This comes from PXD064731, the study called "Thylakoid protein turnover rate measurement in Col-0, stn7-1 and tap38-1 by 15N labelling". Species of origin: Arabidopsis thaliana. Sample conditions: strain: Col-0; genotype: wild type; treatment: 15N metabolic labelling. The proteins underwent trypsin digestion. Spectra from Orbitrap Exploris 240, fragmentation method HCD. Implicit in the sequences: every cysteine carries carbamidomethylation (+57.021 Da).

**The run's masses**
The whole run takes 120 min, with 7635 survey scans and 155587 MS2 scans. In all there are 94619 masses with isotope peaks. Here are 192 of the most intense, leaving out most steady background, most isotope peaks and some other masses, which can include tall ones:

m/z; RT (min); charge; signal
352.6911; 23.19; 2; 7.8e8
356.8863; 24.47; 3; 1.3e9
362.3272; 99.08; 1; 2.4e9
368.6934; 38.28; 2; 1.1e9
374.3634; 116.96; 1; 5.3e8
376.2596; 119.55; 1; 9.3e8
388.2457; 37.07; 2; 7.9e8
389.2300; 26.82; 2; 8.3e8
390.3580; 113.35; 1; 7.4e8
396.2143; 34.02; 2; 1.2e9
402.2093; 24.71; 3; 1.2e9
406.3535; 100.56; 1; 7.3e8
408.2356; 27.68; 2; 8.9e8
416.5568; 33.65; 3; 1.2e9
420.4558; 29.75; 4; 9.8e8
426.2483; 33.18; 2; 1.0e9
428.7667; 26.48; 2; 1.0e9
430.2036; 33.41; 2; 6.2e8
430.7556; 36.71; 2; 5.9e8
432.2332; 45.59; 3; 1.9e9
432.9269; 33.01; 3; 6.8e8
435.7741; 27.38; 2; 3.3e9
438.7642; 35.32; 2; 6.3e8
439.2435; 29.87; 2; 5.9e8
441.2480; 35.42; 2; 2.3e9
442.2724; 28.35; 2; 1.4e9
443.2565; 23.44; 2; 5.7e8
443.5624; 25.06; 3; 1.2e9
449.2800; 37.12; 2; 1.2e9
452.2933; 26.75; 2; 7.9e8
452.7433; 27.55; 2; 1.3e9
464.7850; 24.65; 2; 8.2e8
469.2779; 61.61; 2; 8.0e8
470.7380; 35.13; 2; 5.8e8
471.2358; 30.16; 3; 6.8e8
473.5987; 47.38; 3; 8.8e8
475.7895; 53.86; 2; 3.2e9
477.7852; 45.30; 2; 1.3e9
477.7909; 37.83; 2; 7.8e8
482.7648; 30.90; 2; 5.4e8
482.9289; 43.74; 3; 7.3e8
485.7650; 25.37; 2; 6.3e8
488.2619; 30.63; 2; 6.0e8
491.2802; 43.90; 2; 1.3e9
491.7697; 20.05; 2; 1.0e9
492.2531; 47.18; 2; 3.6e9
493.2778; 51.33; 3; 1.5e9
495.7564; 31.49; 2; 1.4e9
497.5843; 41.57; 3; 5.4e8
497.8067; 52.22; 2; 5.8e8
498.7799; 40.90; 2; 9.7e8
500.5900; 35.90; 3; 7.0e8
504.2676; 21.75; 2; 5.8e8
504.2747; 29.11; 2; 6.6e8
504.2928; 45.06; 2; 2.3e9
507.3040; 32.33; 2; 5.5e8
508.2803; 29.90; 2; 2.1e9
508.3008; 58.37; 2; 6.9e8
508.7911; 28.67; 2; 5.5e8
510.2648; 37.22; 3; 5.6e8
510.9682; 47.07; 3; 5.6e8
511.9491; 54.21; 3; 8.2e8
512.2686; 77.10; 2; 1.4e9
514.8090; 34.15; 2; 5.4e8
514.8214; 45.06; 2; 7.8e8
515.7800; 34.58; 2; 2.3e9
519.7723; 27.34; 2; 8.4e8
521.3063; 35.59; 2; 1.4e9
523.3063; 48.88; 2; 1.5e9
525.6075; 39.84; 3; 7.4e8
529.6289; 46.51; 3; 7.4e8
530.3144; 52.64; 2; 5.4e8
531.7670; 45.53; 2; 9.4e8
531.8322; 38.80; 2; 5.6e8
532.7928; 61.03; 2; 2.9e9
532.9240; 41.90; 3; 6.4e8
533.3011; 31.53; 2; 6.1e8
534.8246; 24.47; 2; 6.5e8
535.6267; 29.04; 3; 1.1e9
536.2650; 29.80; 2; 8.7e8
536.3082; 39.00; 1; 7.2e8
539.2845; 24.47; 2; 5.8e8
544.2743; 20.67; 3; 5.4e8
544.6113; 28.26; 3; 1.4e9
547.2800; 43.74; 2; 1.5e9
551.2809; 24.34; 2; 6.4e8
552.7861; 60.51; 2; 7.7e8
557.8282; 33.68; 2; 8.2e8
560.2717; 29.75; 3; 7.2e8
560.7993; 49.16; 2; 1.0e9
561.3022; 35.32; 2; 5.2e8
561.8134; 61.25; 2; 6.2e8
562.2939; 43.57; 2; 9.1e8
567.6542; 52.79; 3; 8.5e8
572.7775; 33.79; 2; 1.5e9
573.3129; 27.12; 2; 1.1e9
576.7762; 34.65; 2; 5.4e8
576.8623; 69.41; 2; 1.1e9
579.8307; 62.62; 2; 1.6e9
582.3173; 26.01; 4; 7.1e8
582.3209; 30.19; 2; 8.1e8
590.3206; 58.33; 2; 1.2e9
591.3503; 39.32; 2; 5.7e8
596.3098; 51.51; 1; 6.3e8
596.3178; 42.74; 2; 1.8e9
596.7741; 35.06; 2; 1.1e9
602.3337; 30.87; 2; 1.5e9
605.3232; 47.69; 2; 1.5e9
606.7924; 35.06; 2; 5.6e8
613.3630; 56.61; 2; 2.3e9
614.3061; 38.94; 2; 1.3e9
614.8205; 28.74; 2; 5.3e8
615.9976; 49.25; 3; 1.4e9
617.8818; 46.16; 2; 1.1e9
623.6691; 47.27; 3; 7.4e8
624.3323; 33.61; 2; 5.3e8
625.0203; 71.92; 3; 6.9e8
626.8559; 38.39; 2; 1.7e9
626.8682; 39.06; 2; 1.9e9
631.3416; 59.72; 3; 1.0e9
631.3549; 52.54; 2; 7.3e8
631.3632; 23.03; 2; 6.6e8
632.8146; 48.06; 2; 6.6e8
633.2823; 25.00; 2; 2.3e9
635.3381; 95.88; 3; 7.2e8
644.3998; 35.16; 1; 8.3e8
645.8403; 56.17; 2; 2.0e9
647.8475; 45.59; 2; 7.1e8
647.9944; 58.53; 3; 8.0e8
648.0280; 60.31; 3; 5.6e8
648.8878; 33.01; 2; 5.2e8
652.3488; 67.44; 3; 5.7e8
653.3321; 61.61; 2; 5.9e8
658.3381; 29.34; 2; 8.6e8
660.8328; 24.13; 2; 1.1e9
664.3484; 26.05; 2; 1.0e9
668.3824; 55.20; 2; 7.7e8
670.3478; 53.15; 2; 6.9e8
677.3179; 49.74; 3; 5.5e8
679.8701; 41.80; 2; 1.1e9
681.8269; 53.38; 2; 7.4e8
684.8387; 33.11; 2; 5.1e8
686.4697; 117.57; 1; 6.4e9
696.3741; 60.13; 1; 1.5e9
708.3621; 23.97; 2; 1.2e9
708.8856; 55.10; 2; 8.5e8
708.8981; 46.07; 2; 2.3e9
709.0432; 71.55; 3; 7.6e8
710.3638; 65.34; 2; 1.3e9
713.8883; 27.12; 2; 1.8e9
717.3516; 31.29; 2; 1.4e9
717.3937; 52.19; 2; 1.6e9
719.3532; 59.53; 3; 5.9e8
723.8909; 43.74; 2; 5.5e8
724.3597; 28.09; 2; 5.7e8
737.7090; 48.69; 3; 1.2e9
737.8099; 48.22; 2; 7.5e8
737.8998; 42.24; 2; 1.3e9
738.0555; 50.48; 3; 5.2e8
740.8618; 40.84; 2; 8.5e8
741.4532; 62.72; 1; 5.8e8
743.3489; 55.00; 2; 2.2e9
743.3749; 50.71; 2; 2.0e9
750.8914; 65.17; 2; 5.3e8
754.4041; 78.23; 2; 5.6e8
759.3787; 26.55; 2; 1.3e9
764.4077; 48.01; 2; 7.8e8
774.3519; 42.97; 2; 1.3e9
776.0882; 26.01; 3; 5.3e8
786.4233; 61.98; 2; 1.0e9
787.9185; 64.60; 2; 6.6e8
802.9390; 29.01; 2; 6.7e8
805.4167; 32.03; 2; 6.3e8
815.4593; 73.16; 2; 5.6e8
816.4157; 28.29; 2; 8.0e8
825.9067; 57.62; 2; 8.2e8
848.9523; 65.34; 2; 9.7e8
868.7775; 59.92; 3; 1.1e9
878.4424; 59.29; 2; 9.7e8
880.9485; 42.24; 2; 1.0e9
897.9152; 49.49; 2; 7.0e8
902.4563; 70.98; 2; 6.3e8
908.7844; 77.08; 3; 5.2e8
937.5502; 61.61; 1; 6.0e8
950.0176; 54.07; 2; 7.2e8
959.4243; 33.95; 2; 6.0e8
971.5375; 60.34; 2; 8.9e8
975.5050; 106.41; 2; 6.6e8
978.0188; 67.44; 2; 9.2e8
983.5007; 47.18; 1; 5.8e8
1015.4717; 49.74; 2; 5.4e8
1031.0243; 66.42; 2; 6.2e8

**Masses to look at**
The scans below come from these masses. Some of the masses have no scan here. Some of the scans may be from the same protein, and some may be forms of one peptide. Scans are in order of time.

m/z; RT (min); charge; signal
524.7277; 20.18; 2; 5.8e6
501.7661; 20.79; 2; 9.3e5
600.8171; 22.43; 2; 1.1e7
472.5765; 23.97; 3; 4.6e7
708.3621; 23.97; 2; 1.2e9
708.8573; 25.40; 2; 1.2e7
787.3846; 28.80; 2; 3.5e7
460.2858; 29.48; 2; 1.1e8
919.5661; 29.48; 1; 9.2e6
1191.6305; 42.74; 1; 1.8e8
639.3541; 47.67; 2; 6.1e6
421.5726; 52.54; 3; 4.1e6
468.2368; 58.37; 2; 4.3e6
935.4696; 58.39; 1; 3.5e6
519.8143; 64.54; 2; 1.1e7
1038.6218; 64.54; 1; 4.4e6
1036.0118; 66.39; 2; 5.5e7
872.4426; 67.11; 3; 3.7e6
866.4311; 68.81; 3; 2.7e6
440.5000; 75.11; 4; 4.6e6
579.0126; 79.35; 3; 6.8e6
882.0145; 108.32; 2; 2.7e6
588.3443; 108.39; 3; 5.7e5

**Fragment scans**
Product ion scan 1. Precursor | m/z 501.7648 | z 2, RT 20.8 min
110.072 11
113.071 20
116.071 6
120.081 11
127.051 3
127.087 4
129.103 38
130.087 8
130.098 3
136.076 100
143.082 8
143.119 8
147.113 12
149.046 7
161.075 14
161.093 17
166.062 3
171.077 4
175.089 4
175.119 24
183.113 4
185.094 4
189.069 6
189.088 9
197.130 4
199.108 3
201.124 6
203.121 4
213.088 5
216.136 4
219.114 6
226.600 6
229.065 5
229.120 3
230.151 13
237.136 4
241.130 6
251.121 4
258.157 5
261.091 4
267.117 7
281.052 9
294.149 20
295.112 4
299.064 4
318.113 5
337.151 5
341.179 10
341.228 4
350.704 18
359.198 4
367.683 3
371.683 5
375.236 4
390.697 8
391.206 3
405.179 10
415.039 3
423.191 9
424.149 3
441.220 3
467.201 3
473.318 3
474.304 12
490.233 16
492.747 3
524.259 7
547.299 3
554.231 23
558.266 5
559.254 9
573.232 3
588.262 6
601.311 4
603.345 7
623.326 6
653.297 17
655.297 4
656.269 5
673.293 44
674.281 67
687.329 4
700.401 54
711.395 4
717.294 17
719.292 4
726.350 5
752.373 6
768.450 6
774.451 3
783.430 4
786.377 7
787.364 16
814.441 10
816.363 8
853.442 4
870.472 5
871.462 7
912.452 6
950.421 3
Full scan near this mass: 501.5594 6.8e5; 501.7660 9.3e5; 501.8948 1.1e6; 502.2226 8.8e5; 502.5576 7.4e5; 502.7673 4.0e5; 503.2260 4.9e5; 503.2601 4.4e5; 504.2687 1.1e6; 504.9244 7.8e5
Peptide: TSNPEVSIR
Confidence: 99%
Matched peaks:
161.093 → a2
171.077 → b2-H2O
175.119 → y1
189.088 → b2
350.704 → y6++
375.236 → y3
474.304 → y4
603.345 → y5
700.401 → y6
814.441 → y7

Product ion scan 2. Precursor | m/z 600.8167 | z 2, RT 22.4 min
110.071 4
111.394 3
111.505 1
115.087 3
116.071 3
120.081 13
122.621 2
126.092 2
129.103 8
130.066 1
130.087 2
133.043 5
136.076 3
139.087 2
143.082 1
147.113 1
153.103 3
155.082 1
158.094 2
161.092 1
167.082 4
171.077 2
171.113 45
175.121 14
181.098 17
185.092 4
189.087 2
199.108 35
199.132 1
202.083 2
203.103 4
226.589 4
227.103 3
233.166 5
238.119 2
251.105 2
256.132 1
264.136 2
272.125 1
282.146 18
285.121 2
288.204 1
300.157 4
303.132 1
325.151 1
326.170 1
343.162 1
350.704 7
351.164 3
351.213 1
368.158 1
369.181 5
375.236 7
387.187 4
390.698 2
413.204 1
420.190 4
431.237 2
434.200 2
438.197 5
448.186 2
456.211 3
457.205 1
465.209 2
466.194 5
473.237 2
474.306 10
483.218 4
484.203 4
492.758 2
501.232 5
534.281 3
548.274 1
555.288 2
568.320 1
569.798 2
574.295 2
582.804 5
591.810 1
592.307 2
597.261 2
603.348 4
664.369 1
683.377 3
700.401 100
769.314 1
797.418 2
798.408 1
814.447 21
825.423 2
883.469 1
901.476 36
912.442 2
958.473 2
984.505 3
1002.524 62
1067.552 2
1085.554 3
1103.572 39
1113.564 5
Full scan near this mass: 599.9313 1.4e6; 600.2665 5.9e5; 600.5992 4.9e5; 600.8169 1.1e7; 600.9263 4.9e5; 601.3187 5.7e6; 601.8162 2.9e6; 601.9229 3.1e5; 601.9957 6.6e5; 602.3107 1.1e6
Compared with scan 1, the neutral mass is about 198.10 Da heavier. The peaks in common include scan 1's y1, y3, y4, y5, y6, y6++ and y7. Shifted by that mass: that scan's b2 to 387.187 (b4 here).
Peptide: PTTSNPEVSIR
Confidence: 99%
Matched peaks:
158.094 → y1-NH3
161.092 → TS-CO internal
171.077 → TS-H2O internal
171.113 → a2
175.121 → y1
181.098 → b2-H2O
185.092 → TT-H2O internal
189.087 → TS internal
199.108 → b2
202.083 → SN internal
203.103 → TT internal
227.103 → PE internal
282.146 → b3-H2O
285.121 → TSN-H2O internal
288.204 → y2
300.157 → b3
303.132 → TSN internal
326.170 → PEV internal
350.704 → y6++
369.181 → b4-H2O
375.236 → y3
387.187 → b4
413.204 → PEVS internal
473.237 → a5
474.306 → y4
483.218 → b5-H2O
484.203 → b5-NH3
492.758 → y9-H2O++
501.232 → b5
591.810 → prec-H2O++
592.307 → prec-NH3++
603.348 → y5
683.377 → y6-NH3
700.401 → y6
797.418 → y7-NH3
814.447 → y7
883.469 → y8-H2O
901.476 → y8
984.505 → y9-H2O
1002.524 → y9
1085.554 → y10-H2O
1103.572 → y10

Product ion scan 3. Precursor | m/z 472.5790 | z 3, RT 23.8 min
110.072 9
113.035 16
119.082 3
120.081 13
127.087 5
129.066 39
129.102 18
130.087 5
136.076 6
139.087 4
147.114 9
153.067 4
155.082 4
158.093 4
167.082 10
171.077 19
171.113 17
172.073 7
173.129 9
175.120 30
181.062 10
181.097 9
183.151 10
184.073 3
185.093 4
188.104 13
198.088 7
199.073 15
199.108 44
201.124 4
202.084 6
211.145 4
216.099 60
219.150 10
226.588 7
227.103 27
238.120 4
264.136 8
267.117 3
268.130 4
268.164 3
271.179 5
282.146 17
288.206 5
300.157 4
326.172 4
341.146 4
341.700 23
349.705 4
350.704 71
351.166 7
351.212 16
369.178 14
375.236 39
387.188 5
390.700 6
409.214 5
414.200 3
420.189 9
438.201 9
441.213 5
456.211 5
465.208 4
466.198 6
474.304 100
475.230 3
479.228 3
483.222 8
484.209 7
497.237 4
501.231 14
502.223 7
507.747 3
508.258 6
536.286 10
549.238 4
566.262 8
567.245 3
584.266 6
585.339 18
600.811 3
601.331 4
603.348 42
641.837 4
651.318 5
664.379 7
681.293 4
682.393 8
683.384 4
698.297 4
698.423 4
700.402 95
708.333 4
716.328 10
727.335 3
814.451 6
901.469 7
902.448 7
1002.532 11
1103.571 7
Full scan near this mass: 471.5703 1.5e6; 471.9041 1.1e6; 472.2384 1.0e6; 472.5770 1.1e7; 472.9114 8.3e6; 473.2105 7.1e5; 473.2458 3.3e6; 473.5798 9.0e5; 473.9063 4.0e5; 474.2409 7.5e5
Against scan 2, this peptide measures about 215.10 Da heavier. Recurring here: that scan's y4, y5, y6, y6++, y7, y8, y9 and y10. Shifted by that mass: scan 2's b2 to 414.200 (b4 here), b5 to 716.328 (b7 here).
Peptide: TNPTTSNPEVSIR
Confidence: 99%
Matched peaks:
158.093 → y1-NH3
171.113 → PT-CO internal
173.129 → SI-CO internal
175.120 → y1
181.097 → PT-H2O internal
184.073 → SN-H2O internal
188.104 → a2
198.088 → b2-H2O
199.073 → b2-NH3
199.108 → PT internal
201.124 → SI internal
202.084 → SN internal
216.099 → b2
227.103 → PE internal
271.179 → y2-NH3
282.146 → PTT-H2O internal
288.206 → y2
300.157 → PTT internal
326.172 → PEV internal
341.146 → NPE internal
341.700 → y6-H2O++
350.704 → y6++
375.236 → y3
387.188 → PTTS internal
414.200 → b4
474.304 → y4
497.237 → b5-H2O
501.231 → PTTSN internal
584.266 → b6-H2O
585.339 → y5-H2O
600.811 → y11++
603.348 → y5
682.393 → y6-H2O
683.384 → y6-NH3
700.402 → y6
716.328 → b7
814.451 → y7
901.469 → y8
1002.532 → y9
1103.571 → y10

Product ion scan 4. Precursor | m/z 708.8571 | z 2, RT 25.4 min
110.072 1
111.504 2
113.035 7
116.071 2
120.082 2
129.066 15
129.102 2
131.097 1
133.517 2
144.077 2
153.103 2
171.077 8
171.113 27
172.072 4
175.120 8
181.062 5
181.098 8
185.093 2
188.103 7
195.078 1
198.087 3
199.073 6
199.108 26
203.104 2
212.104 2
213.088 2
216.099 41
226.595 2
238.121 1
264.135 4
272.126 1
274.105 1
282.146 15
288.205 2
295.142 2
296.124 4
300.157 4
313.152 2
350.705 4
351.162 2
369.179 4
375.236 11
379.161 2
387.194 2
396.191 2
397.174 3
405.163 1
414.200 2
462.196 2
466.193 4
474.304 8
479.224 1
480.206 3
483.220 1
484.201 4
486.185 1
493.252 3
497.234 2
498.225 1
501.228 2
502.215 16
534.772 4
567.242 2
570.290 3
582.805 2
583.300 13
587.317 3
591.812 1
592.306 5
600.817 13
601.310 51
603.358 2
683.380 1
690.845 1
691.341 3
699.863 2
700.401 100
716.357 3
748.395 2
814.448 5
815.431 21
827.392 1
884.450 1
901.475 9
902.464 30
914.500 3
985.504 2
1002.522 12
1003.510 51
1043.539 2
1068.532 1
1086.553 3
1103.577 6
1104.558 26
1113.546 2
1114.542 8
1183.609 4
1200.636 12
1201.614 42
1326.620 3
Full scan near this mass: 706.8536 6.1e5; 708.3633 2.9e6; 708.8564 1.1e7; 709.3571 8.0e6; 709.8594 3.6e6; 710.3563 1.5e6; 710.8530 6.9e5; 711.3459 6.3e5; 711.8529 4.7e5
Against scan 3, this peptide measures about 0.98 Da heavier. Recurring here: scan 3's b2, b4, y1, y2, y3, y4, y6 and y6++. Shifted by that mass, divided by the ion's charge: that scan's y7 to 815.431, y8 to 902.464, y9 to 1003.510, y10 to 1104.558, y11++ to 601.310.
Peptide: TNPTTSN(+0.98)PEVSIR
Confidence: 99%
Matched peaks:
171.113 → PT-CO internal
175.120 → y1
181.098 → PT-H2O internal
185.093 → N(+0.98)P-CO internal
188.103 → a2
198.087 → b2-H2O
199.073 → b2-NH3
199.108 → PT internal
203.104 → TT internal
212.104 → NP internal
213.088 → N(+0.98)P internal
216.099 → b2
282.146 → PTT-H2O internal
288.205 → y2
295.142 → b3-H2O
296.124 → b3-NH3
300.157 → PTT internal
313.152 → b3
350.705 → y6++
375.236 → y3
396.191 → b4-H2O
397.174 → b4-NH3
405.163 → TTSN(+0.98) internal
414.200 → b4
474.304 → y4
493.252 → y9-H2O++
497.234 → b5-H2O
498.225 → b5-NH3
502.215 → PTTSN(+0.98) internal
592.306 → y11-H2O++
601.310 → y11++
683.380 → y6-NH3
700.401 → y6
815.431 → y7
884.450 → y8-H2O
902.464 → y8
985.504 → y9-H2O
1003.510 → y9
1086.553 → y10-H2O
1104.558 → y10
1183.609 → y11-H2O
1201.614 → y11

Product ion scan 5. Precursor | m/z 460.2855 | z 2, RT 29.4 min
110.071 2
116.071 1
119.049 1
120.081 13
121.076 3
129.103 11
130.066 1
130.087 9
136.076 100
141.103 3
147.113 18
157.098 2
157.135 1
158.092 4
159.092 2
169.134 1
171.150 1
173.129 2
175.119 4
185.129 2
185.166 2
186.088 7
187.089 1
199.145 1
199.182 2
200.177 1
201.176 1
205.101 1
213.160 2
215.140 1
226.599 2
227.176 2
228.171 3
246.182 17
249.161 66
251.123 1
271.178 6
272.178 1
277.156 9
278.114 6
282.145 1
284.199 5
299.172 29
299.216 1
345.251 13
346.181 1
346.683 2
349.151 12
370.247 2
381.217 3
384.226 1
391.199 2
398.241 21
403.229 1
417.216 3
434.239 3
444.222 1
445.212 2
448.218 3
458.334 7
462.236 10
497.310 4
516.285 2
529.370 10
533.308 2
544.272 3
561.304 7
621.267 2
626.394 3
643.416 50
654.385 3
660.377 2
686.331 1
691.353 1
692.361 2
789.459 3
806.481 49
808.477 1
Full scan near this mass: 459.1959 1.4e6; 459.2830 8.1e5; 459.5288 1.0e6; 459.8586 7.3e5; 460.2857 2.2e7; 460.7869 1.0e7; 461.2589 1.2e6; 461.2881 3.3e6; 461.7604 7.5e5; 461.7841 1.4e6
Peptide: IYNALVVK
Confidence: 99%
Matched peaks:
129.103 → y1-H2O
130.087 → y1-NH3
136.076 → Imm-Y
147.113 → y1
157.135 → AL-CO internal
158.092 → NA-CO internal
171.150 → VV-CO internal
185.129 → AL internal
185.166 → LV-CO internal
186.088 → NA internal
199.145 → VV internal
213.160 → LV internal
228.171 → y2-H2O
246.182 → y2
249.161 → a2
277.156 → b2
278.114 → YN internal
284.199 → ALV internal
299.172 → NAL internal
345.251 → y3
349.151 → YNA internal
391.199 → b3
398.241 → NALV internal
434.239 → a4
444.222 → b4-H2O
445.212 → b4-NH3
458.334 → y4
462.236 → b4
529.370 → y5
626.394 → y6-NH3
643.416 → y6
789.459 → y7-NH3
806.481 → y7

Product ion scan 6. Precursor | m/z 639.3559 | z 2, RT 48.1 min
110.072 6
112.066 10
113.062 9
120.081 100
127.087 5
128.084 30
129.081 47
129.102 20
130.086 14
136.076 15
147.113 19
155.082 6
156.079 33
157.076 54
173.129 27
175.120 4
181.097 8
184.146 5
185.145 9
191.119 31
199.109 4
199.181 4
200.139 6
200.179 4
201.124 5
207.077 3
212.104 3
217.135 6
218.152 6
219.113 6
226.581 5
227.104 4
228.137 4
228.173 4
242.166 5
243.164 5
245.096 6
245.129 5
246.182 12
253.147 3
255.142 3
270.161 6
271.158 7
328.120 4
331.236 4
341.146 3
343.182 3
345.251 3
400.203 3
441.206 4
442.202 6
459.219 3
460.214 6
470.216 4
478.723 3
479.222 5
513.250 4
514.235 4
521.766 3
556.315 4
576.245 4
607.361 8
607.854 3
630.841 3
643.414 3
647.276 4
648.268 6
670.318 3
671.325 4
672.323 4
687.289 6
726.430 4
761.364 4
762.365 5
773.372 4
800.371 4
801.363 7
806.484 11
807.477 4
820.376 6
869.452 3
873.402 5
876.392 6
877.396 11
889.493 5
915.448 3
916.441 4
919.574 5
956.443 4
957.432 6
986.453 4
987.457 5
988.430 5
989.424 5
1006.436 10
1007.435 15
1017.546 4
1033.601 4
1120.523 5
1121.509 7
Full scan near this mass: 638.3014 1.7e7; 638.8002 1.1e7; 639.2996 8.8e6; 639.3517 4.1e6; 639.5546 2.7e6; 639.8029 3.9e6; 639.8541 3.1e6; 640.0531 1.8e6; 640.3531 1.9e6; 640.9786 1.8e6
Compared with scan 5, this peptide measures about 358.14 Da heavier. The peaks in common include scan 5's y1, y2, y3, y6 and y7. Moved by the same mass: scan 5's b4 to 820.376 (b7 here).
Peptide: M(+15.99)PNIYNALVVK
Confidence: 90%
Matched peaks:
129.102 → y1-H2O
130.086 → y1-NH3
136.076 → Imm-Y
147.113 → y1
181.097 → b2-CH4SO
228.173 → y2-H2O
245.096 → b2
246.182 → y2
345.251 → y3
630.841 → prec-NH3++
643.414 → y6
806.484 → y7
820.376 → b7
869.452 → b8-CH4SO
915.448 → b8-H2O
916.441 → b8-NH3
919.574 → y8
1033.601 → y9

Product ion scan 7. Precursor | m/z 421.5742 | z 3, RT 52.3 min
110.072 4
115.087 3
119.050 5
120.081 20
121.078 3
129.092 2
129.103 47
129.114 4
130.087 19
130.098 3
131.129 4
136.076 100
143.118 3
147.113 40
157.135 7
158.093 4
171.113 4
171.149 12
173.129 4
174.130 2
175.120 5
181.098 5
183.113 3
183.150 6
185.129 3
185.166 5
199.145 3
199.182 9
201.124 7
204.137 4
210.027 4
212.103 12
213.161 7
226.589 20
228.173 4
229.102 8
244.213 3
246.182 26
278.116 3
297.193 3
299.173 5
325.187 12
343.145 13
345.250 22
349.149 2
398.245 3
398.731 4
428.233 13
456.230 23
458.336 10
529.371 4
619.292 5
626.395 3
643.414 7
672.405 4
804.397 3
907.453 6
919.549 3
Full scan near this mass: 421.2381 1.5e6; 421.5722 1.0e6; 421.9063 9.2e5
Peptide: MPNIYNALVVK via the M+1 peak
Confidence: 99%
Matched peaks:
129.103 → y1-H2O
130.087 → y1-NH3
136.076 → Imm-Y
147.113 → y1
157.135 → AL-CO internal
171.149 → VV-CO internal
173.129 → y3++
185.129 → AL internal
185.166 → LV-CO internal
199.145 → VV internal
212.103 → PN internal
213.161 → LV internal
228.173 → y2-H2O
229.102 → b2
246.182 → y2
278.116 → YN internal
299.173 → NAL internal
325.187 → PNI internal
343.145 → b3
345.250 → y3
428.233 → a4
456.230 → b4
458.336 → y4
529.371 → y5
619.292 → b5
626.395 → y6-NH3
643.414 → y6

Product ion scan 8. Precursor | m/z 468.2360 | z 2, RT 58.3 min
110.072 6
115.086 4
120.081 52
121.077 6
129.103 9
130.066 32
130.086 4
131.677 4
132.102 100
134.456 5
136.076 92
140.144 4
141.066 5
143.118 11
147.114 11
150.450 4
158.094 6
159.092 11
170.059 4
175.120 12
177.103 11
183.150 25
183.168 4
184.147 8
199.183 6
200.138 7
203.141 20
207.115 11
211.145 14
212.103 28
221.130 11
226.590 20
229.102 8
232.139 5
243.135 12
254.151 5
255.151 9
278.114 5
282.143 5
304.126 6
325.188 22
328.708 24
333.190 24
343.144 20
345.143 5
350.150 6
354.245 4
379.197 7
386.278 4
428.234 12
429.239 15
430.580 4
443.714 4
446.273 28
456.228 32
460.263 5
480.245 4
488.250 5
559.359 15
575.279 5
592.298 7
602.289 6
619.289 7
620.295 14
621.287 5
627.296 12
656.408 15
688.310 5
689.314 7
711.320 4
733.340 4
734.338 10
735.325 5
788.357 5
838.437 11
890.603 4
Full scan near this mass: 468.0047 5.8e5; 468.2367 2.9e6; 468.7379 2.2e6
Peptide: MPNIYNAL
Confidence: 98%
Matched peaks:
132.102 → y1
136.076 → Imm-Y
203.141 → y2
229.102 → b2
325.188 → PNI internal
343.144 → b3
428.234 → a4
456.228 → b4
480.245 → y4
488.250 → PNIY internal
619.289 → b5
733.340 → b6

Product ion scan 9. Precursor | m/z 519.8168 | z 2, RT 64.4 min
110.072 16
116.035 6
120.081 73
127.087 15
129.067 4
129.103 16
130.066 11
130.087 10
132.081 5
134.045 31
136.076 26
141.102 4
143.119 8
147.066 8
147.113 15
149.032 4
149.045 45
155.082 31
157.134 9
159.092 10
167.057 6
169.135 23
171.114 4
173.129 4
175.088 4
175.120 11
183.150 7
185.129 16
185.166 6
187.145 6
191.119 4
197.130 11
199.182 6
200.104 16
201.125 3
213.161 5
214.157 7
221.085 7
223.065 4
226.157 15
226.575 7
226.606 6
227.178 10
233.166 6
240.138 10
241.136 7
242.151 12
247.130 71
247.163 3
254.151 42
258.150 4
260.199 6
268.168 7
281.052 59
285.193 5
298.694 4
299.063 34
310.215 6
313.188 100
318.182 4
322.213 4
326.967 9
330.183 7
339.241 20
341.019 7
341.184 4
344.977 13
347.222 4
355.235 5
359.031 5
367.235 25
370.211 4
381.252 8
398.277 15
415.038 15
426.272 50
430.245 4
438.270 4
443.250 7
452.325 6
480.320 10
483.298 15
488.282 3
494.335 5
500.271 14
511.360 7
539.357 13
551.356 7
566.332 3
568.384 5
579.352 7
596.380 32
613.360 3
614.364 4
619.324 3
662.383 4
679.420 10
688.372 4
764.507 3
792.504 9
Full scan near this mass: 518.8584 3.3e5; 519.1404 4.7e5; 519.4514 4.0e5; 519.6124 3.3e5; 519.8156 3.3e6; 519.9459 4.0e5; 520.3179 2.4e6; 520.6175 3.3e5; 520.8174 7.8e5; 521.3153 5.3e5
Peptide: IAQIIGPVLD
Confidence: 99%
Matched peaks:
116.035 → y1-H2O
134.045 → y1
157.134 → a2
185.129 → b2
247.130 → y2
254.151 → GPV internal
268.168 → IGP internal
285.193 → a3
310.215 → PVL internal
313.188 → b3
355.235 → QII internal
367.235 → IGPV internal
381.252 → IIGP internal
398.277 → a4
426.272 → b4
443.250 → y4
500.271 → y5
511.360 → a5
539.357 → b5
568.384 → a6
579.352 → b6-NH3
596.380 → b6
613.360 → y6
764.507 → a8
792.504 → b8

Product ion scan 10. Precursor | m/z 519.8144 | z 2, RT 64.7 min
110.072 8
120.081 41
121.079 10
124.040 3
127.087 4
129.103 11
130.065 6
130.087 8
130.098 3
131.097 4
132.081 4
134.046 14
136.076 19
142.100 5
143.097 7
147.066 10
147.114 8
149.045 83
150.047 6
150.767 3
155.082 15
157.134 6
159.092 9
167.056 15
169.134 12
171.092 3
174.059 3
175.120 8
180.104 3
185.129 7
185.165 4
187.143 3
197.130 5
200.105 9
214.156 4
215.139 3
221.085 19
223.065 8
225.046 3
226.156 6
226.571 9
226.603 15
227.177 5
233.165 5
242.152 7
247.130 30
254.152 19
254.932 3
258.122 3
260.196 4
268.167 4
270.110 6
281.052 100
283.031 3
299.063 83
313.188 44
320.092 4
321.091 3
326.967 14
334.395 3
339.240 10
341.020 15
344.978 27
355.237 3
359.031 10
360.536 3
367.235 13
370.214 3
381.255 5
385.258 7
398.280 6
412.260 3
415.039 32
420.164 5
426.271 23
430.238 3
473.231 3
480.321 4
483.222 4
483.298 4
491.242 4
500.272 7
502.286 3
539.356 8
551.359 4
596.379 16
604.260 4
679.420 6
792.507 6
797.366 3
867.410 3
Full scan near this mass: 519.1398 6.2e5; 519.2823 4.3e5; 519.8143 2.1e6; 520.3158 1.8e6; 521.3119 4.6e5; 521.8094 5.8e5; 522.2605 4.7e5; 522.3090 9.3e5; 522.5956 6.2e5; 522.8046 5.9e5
Same precursor as scan 9 and at about the same time. Recurring here: that scan's b3, b4, b5, b6, b8, y1, y2 and y5.
Peptide: IAQIIGPVLD
Confidence: 99%
Matched peaks:
134.046 → y1
157.134 → a2
185.129 → b2
247.130 → y2
313.188 → b3
398.280 → a4
426.271 → b4
500.272 → y5
539.356 → b5
596.379 → b6
792.507 → b8

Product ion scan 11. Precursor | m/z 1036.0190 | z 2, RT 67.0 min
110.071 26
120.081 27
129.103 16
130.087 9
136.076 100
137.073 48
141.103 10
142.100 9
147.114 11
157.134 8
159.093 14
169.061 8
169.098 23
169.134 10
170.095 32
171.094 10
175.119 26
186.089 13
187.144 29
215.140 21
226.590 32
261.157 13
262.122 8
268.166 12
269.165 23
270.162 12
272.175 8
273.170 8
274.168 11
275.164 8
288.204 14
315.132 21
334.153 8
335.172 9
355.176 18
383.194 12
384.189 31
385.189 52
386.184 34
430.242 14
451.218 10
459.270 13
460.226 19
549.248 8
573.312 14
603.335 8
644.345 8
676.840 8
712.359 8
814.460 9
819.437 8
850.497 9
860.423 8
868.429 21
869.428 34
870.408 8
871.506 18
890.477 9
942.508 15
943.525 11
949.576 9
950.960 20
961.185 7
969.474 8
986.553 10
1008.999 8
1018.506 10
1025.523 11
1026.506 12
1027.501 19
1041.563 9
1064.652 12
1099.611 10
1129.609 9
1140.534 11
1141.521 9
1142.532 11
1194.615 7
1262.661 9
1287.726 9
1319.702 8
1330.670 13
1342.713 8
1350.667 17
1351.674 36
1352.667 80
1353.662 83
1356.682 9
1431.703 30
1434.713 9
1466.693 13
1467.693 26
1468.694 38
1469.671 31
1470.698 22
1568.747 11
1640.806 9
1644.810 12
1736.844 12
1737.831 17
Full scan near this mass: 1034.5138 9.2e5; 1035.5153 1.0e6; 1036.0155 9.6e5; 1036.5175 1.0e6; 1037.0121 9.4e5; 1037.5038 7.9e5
Peptide: GQQINVTCEVQQLLGNNR
Confidence: 90%
Matched peaks:
169.061 → b2-NH3
175.119 → y1
186.089 → b2
386.184 → y3-NH3
460.226 → y4
573.312 → y5
814.460 → y7
942.508 → y8
1027.501 → prec-NH3++
1041.563 → y9
1330.670 → y11
1431.703 → y12
1644.810 → y14

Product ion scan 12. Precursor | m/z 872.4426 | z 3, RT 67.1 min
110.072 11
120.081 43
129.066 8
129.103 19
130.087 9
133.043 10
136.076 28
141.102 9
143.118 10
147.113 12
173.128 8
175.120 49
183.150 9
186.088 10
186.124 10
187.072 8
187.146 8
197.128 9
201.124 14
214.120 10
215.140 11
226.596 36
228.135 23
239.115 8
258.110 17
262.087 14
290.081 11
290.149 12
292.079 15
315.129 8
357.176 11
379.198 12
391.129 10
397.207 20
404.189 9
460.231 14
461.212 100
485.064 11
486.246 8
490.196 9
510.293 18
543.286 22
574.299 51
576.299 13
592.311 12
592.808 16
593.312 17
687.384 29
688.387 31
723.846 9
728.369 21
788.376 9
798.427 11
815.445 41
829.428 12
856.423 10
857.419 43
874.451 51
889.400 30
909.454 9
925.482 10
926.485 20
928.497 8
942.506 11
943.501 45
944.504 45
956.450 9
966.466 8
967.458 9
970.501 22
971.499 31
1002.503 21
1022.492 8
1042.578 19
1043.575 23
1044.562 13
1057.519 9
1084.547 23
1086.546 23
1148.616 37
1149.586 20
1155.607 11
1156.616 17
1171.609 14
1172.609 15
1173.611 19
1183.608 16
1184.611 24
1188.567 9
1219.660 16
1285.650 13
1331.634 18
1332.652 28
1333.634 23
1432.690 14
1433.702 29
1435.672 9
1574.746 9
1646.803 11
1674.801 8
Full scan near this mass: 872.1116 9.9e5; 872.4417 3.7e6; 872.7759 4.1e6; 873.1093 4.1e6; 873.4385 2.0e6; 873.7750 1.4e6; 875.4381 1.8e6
Peptide: GRDTLGQEINVTCEVQQLLGNN(+0.98)R
Confidence: 98%
Matched peaks:
133.043 → Imm-C(cam)
175.120 → y1
290.149 → y2
315.129 → GQE internal
357.176 → EIN internal
391.129 → TCE internal
404.189 → y3
461.212 → y4
490.196 → VTCE internal
543.286 → b5
574.299 → y5
592.311 → b11++
592.808 → b11++ 13C
593.312 → b11++ 13C2
687.384 → y6
728.369 → b7
798.427 → y7-NH3
815.445 → y7
857.419 → b8
926.485 → y8-NH3
942.506 → a9
943.501 → y8
944.504 → y8 13C
956.450 → b17-NH3++
970.501 → b9
1042.578 → y9
1043.575 → y9 13C
1084.547 → b10
1171.609 → y10
1172.609 → y10 13C
1173.611 → y10 13C2
1183.608 → b11
1331.634 → y11
1432.690 → y12

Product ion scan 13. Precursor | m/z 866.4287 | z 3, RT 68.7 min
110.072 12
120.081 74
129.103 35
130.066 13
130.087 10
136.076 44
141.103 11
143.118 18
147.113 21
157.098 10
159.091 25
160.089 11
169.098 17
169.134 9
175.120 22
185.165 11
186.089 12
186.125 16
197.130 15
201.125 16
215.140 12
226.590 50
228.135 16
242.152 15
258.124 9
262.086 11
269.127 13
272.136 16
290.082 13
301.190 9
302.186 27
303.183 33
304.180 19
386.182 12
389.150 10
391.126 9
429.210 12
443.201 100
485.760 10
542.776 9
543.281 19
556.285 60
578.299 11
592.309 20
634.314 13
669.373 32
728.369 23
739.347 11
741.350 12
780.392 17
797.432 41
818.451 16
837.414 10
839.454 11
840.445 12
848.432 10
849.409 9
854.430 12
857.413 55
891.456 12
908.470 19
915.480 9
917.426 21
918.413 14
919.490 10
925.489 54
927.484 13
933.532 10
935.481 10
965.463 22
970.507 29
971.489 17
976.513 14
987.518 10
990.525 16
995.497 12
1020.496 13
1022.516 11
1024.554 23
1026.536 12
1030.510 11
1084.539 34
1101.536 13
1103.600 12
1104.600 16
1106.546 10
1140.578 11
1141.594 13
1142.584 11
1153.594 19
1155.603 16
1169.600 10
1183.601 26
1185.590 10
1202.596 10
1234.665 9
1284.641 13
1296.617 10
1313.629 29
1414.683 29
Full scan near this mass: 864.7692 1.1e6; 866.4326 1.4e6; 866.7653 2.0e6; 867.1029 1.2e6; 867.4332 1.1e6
Relative to scan 12, the neutral mass is about 18.04 Da lighter. The peaks in common include that scan's b5, b7, b8, b9, b10, b11, b11++ and y1. Shifted by that mass: that scan's y9 to 1024.554.
Peptide: GRDTLGQEINVTCEVQQLLGNN(-17.03)R
Confidence: 50%
Could also be: GRDTLGQEINVTCEVQQLLGN(-17.03)NR (prob. 25%)
The doubt is over which residue is modified.
Matched peaks under the best match:
175.120 → y1
186.089 → GQ internal
197.130 → TL-H2O internal
201.125 → VT internal
215.140 → TL internal
228.135 → IN internal
242.152 → QL internal
262.086 → TC internal
272.136 → y2
290.082 → CE internal
386.182 → y3
389.150 → CEV internal
391.126 → TCE internal
429.210 → b8++
443.201 → y4
485.760 → b9++
542.776 → b10++
543.281 → b5
556.285 → y5
592.309 → b11++
634.314 → b12-NH3++
669.373 → y6
728.369 → b7
780.392 → y7-NH3
797.432 → y7
857.413 → b8
908.470 → y8-NH3
925.489 → y8
970.507 → b9
1024.554 → y9
1084.539 → b10
1106.546 → b20++
1153.594 → y10
1183.601 → b11
1284.641 → b12
1296.617 → y11-NH3
1313.629 → y11
1414.683 → y12

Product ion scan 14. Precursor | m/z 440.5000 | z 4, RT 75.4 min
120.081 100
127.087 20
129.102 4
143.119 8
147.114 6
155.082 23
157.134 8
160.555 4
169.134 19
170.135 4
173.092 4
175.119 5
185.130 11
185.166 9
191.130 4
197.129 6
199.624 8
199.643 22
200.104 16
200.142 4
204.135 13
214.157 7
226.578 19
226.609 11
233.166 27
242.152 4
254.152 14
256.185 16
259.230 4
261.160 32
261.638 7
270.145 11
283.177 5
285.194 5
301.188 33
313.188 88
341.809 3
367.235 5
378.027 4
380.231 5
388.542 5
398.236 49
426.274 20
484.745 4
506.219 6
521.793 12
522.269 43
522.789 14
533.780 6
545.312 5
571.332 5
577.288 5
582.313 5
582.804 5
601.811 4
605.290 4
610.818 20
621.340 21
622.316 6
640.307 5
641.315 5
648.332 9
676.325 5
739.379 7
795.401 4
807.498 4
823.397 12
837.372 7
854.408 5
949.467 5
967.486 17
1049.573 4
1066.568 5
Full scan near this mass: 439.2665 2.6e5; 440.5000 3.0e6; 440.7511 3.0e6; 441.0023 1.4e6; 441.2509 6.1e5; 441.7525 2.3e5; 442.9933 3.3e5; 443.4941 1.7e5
Peptide: unidentified

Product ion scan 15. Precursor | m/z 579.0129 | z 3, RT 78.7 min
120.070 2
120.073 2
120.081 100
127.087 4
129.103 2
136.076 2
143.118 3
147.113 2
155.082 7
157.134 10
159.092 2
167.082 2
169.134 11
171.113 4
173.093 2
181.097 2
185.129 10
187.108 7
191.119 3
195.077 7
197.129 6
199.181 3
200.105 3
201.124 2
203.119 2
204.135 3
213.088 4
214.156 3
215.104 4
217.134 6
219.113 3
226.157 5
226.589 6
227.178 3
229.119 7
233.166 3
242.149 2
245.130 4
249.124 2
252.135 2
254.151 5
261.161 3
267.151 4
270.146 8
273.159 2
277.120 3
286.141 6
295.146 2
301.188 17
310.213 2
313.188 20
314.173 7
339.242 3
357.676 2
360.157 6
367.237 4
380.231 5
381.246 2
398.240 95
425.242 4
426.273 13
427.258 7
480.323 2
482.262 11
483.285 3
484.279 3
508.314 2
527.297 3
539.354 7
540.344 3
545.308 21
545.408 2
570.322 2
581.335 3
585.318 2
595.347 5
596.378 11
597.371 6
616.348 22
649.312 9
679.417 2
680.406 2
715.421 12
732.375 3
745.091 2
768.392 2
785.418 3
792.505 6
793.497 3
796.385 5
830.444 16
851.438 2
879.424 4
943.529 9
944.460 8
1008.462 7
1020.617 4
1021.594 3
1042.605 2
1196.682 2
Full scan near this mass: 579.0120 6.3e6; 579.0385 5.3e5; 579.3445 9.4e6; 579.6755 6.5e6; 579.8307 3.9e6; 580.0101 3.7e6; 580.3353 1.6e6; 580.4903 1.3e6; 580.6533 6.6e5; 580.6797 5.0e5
Compared with scan 9, this peptide measures about 696.40 Da heavier. The peaks in common include scan 9's b2, b3, b4, b5, b6 and b8. Shifted by that mass: that scan's y1 to 830.444 (y8 here), y2 to 943.529 (y9 here), y5 to 1196.682 (y12 here).
Peptide: IAQIIGPVLDVAFPPGK
Confidence: 99%
Matched peaks:
120.081 → Imm-F
127.087 → GP-CO internal
129.103 → y1-H2O
143.118 → IG-CO internal
147.113 → y1
155.082 → GP internal
157.134 → a2
169.134 → PV-CO internal
171.113 → IG internal
185.129 → b2
187.108 → y2-NH3
191.119 → AF-CO internal
197.129 → PV internal
199.181 → II-CO internal
200.105 → AQ internal
201.124 → LD-CO internal
204.135 → y2
214.156 → QI-CO internal
215.104 → DV internal
217.134 → FP-CO internal
219.113 → AF internal
227.178 → II internal
229.119 → LD internal
242.149 → QI internal
245.130 → FP internal
252.135 → PPG internal
254.151 → GPV internal
273.159 → y5++
286.141 → DVA internal
301.188 → y3
310.213 → PVL internal
313.188 → b3
367.237 → IGPV internal
380.231 → y4-H2O
398.240 → y4
425.242 → PVLD internal
426.273 → b4
427.258 → VLDV internal
539.354 → b5
545.308 → y5
570.322 → y11++
595.347 → PVLDVA internal
596.378 → b6
616.348 → y6
715.421 → y7
792.505 → b8
830.444 → y8
943.529 → y9
1020.617 → b10
1042.605 → y10
1196.682 → y12

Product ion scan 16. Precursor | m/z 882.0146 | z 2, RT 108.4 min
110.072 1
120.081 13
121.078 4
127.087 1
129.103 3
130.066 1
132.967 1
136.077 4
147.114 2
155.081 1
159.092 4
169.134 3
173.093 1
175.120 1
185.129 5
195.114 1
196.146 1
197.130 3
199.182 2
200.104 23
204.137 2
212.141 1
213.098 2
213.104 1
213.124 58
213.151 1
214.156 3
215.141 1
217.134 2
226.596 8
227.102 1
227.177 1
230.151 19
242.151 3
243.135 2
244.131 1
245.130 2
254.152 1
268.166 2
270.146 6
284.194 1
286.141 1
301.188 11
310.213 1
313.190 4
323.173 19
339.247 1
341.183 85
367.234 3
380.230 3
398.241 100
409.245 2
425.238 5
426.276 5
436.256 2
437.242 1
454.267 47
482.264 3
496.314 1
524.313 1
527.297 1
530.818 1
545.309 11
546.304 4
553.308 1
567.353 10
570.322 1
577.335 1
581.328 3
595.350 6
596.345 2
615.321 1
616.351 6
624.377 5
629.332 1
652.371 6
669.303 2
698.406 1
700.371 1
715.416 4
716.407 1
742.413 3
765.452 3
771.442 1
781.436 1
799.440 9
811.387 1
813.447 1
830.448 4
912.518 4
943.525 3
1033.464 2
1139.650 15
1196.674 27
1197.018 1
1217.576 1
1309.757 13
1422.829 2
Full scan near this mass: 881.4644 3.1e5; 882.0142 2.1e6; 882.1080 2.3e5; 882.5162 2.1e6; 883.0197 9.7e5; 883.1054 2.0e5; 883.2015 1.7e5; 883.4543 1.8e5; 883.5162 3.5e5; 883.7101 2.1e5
Relative to scan 15, the neutral mass is about 28.00 Da heavier. Recurring here: that scan's y3, y4, y5, y6, y7, y8, y9 and y12. Shifted by that mass: scan 15's b2 to 213.124, b3 to 341.183, b4 to 454.267, b5 to 567.353, b6 to 624.377.
Peptide: (+27.99)-IAQIIGPVLDVAFPPGK
Confidence: 85%
Matched peaks:
120.081 → Imm-F
127.087 → GP-CO internal
129.103 → y1-H2O
147.114 → y1
155.081 → GP internal
169.134 → PV-CO internal
185.129 → a2
195.114 → b2-H2O
197.130 → PV internal
199.182 → II-CO internal
200.104 → AQ internal
204.137 → y2
213.124 → b2
214.156 → QI-CO internal
217.134 → FP-CO internal
227.177 → II internal
242.151 → QI internal
245.130 → FP internal
254.152 → GPV internal
268.166 → IGP internal
286.141 → DVA internal
301.188 → y3
310.213 → PVL internal
313.190 → a3
323.173 → b3-H2O
341.183 → b3
367.234 → IGPV internal
380.230 → y4-H2O
398.241 → y4
425.238 → PVLD internal
426.276 → a4
436.256 → b4-H2O
437.242 → b4-NH3
454.267 → b4
524.313 → PVLDV internal
545.309 → y5
567.353 → b5
595.350 → PVLDVA internal
616.351 → y6
624.377 → b6
715.416 → y7
830.448 → y8
943.525 → y9
1139.650 → y11
1196.674 → y12
1309.757 → y13
1422.829 → y14

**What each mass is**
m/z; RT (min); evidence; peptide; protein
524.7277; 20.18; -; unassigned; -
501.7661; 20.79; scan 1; TSNPEVSIR; atpB
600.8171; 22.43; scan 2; PTTSNPEVSIR; atpB
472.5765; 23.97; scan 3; TNPTTSNPEVSIR; atpB
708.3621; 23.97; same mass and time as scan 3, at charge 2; TNPTTSNPEVSIR; atpB
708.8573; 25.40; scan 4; TNPTTSN(+0.98)PEVSIR; atpB
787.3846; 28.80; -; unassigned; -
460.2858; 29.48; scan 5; IYNALVVK; atpB
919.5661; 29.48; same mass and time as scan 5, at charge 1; IYNALVVK; atpB
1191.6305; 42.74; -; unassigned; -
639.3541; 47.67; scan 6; M(+15.99)PNIYNALVVK; atpB
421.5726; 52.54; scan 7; MPNIYNALVVK via the M+1 peak; atpB
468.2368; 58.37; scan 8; MPNIYNAL; atpB
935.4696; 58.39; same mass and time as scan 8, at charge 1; MPNIYNAL; atpB
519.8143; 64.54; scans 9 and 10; IAQIIGPVLD; atpB
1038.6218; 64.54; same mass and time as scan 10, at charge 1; IAQIIGPVLD; atpB
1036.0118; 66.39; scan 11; GQQINVTCEVQQLLGNNR; a variant or close relative of atpB
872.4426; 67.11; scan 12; GRDTLGQEINVTCEVQQLLGNN(+0.98)R; atpB
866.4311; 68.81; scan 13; GRDTLGQEINVTCEVQQLLGNN(-17.03)R (uncertain); atpB, if the peptide is right
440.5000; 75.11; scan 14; unassigned; -
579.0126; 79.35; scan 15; IAQIIGPVLDVAFPPGK; atpB
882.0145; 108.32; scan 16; (+27.99)-IAQIIGPVLDVAFPPGK; atpB
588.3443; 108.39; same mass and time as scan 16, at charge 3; (+27.99)-IAQIIGPVLDVAFPPGK; atpB

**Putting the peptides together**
- Scans 1, 2, 3, 4, 5, 6, 7, 8, 9, 10, 11, 12, 15 and 16: 10 peptides of ATP synthase subunit beta, chloroplastic (atpB, P19366) or of its close relatives. Scan 13 may belong here too.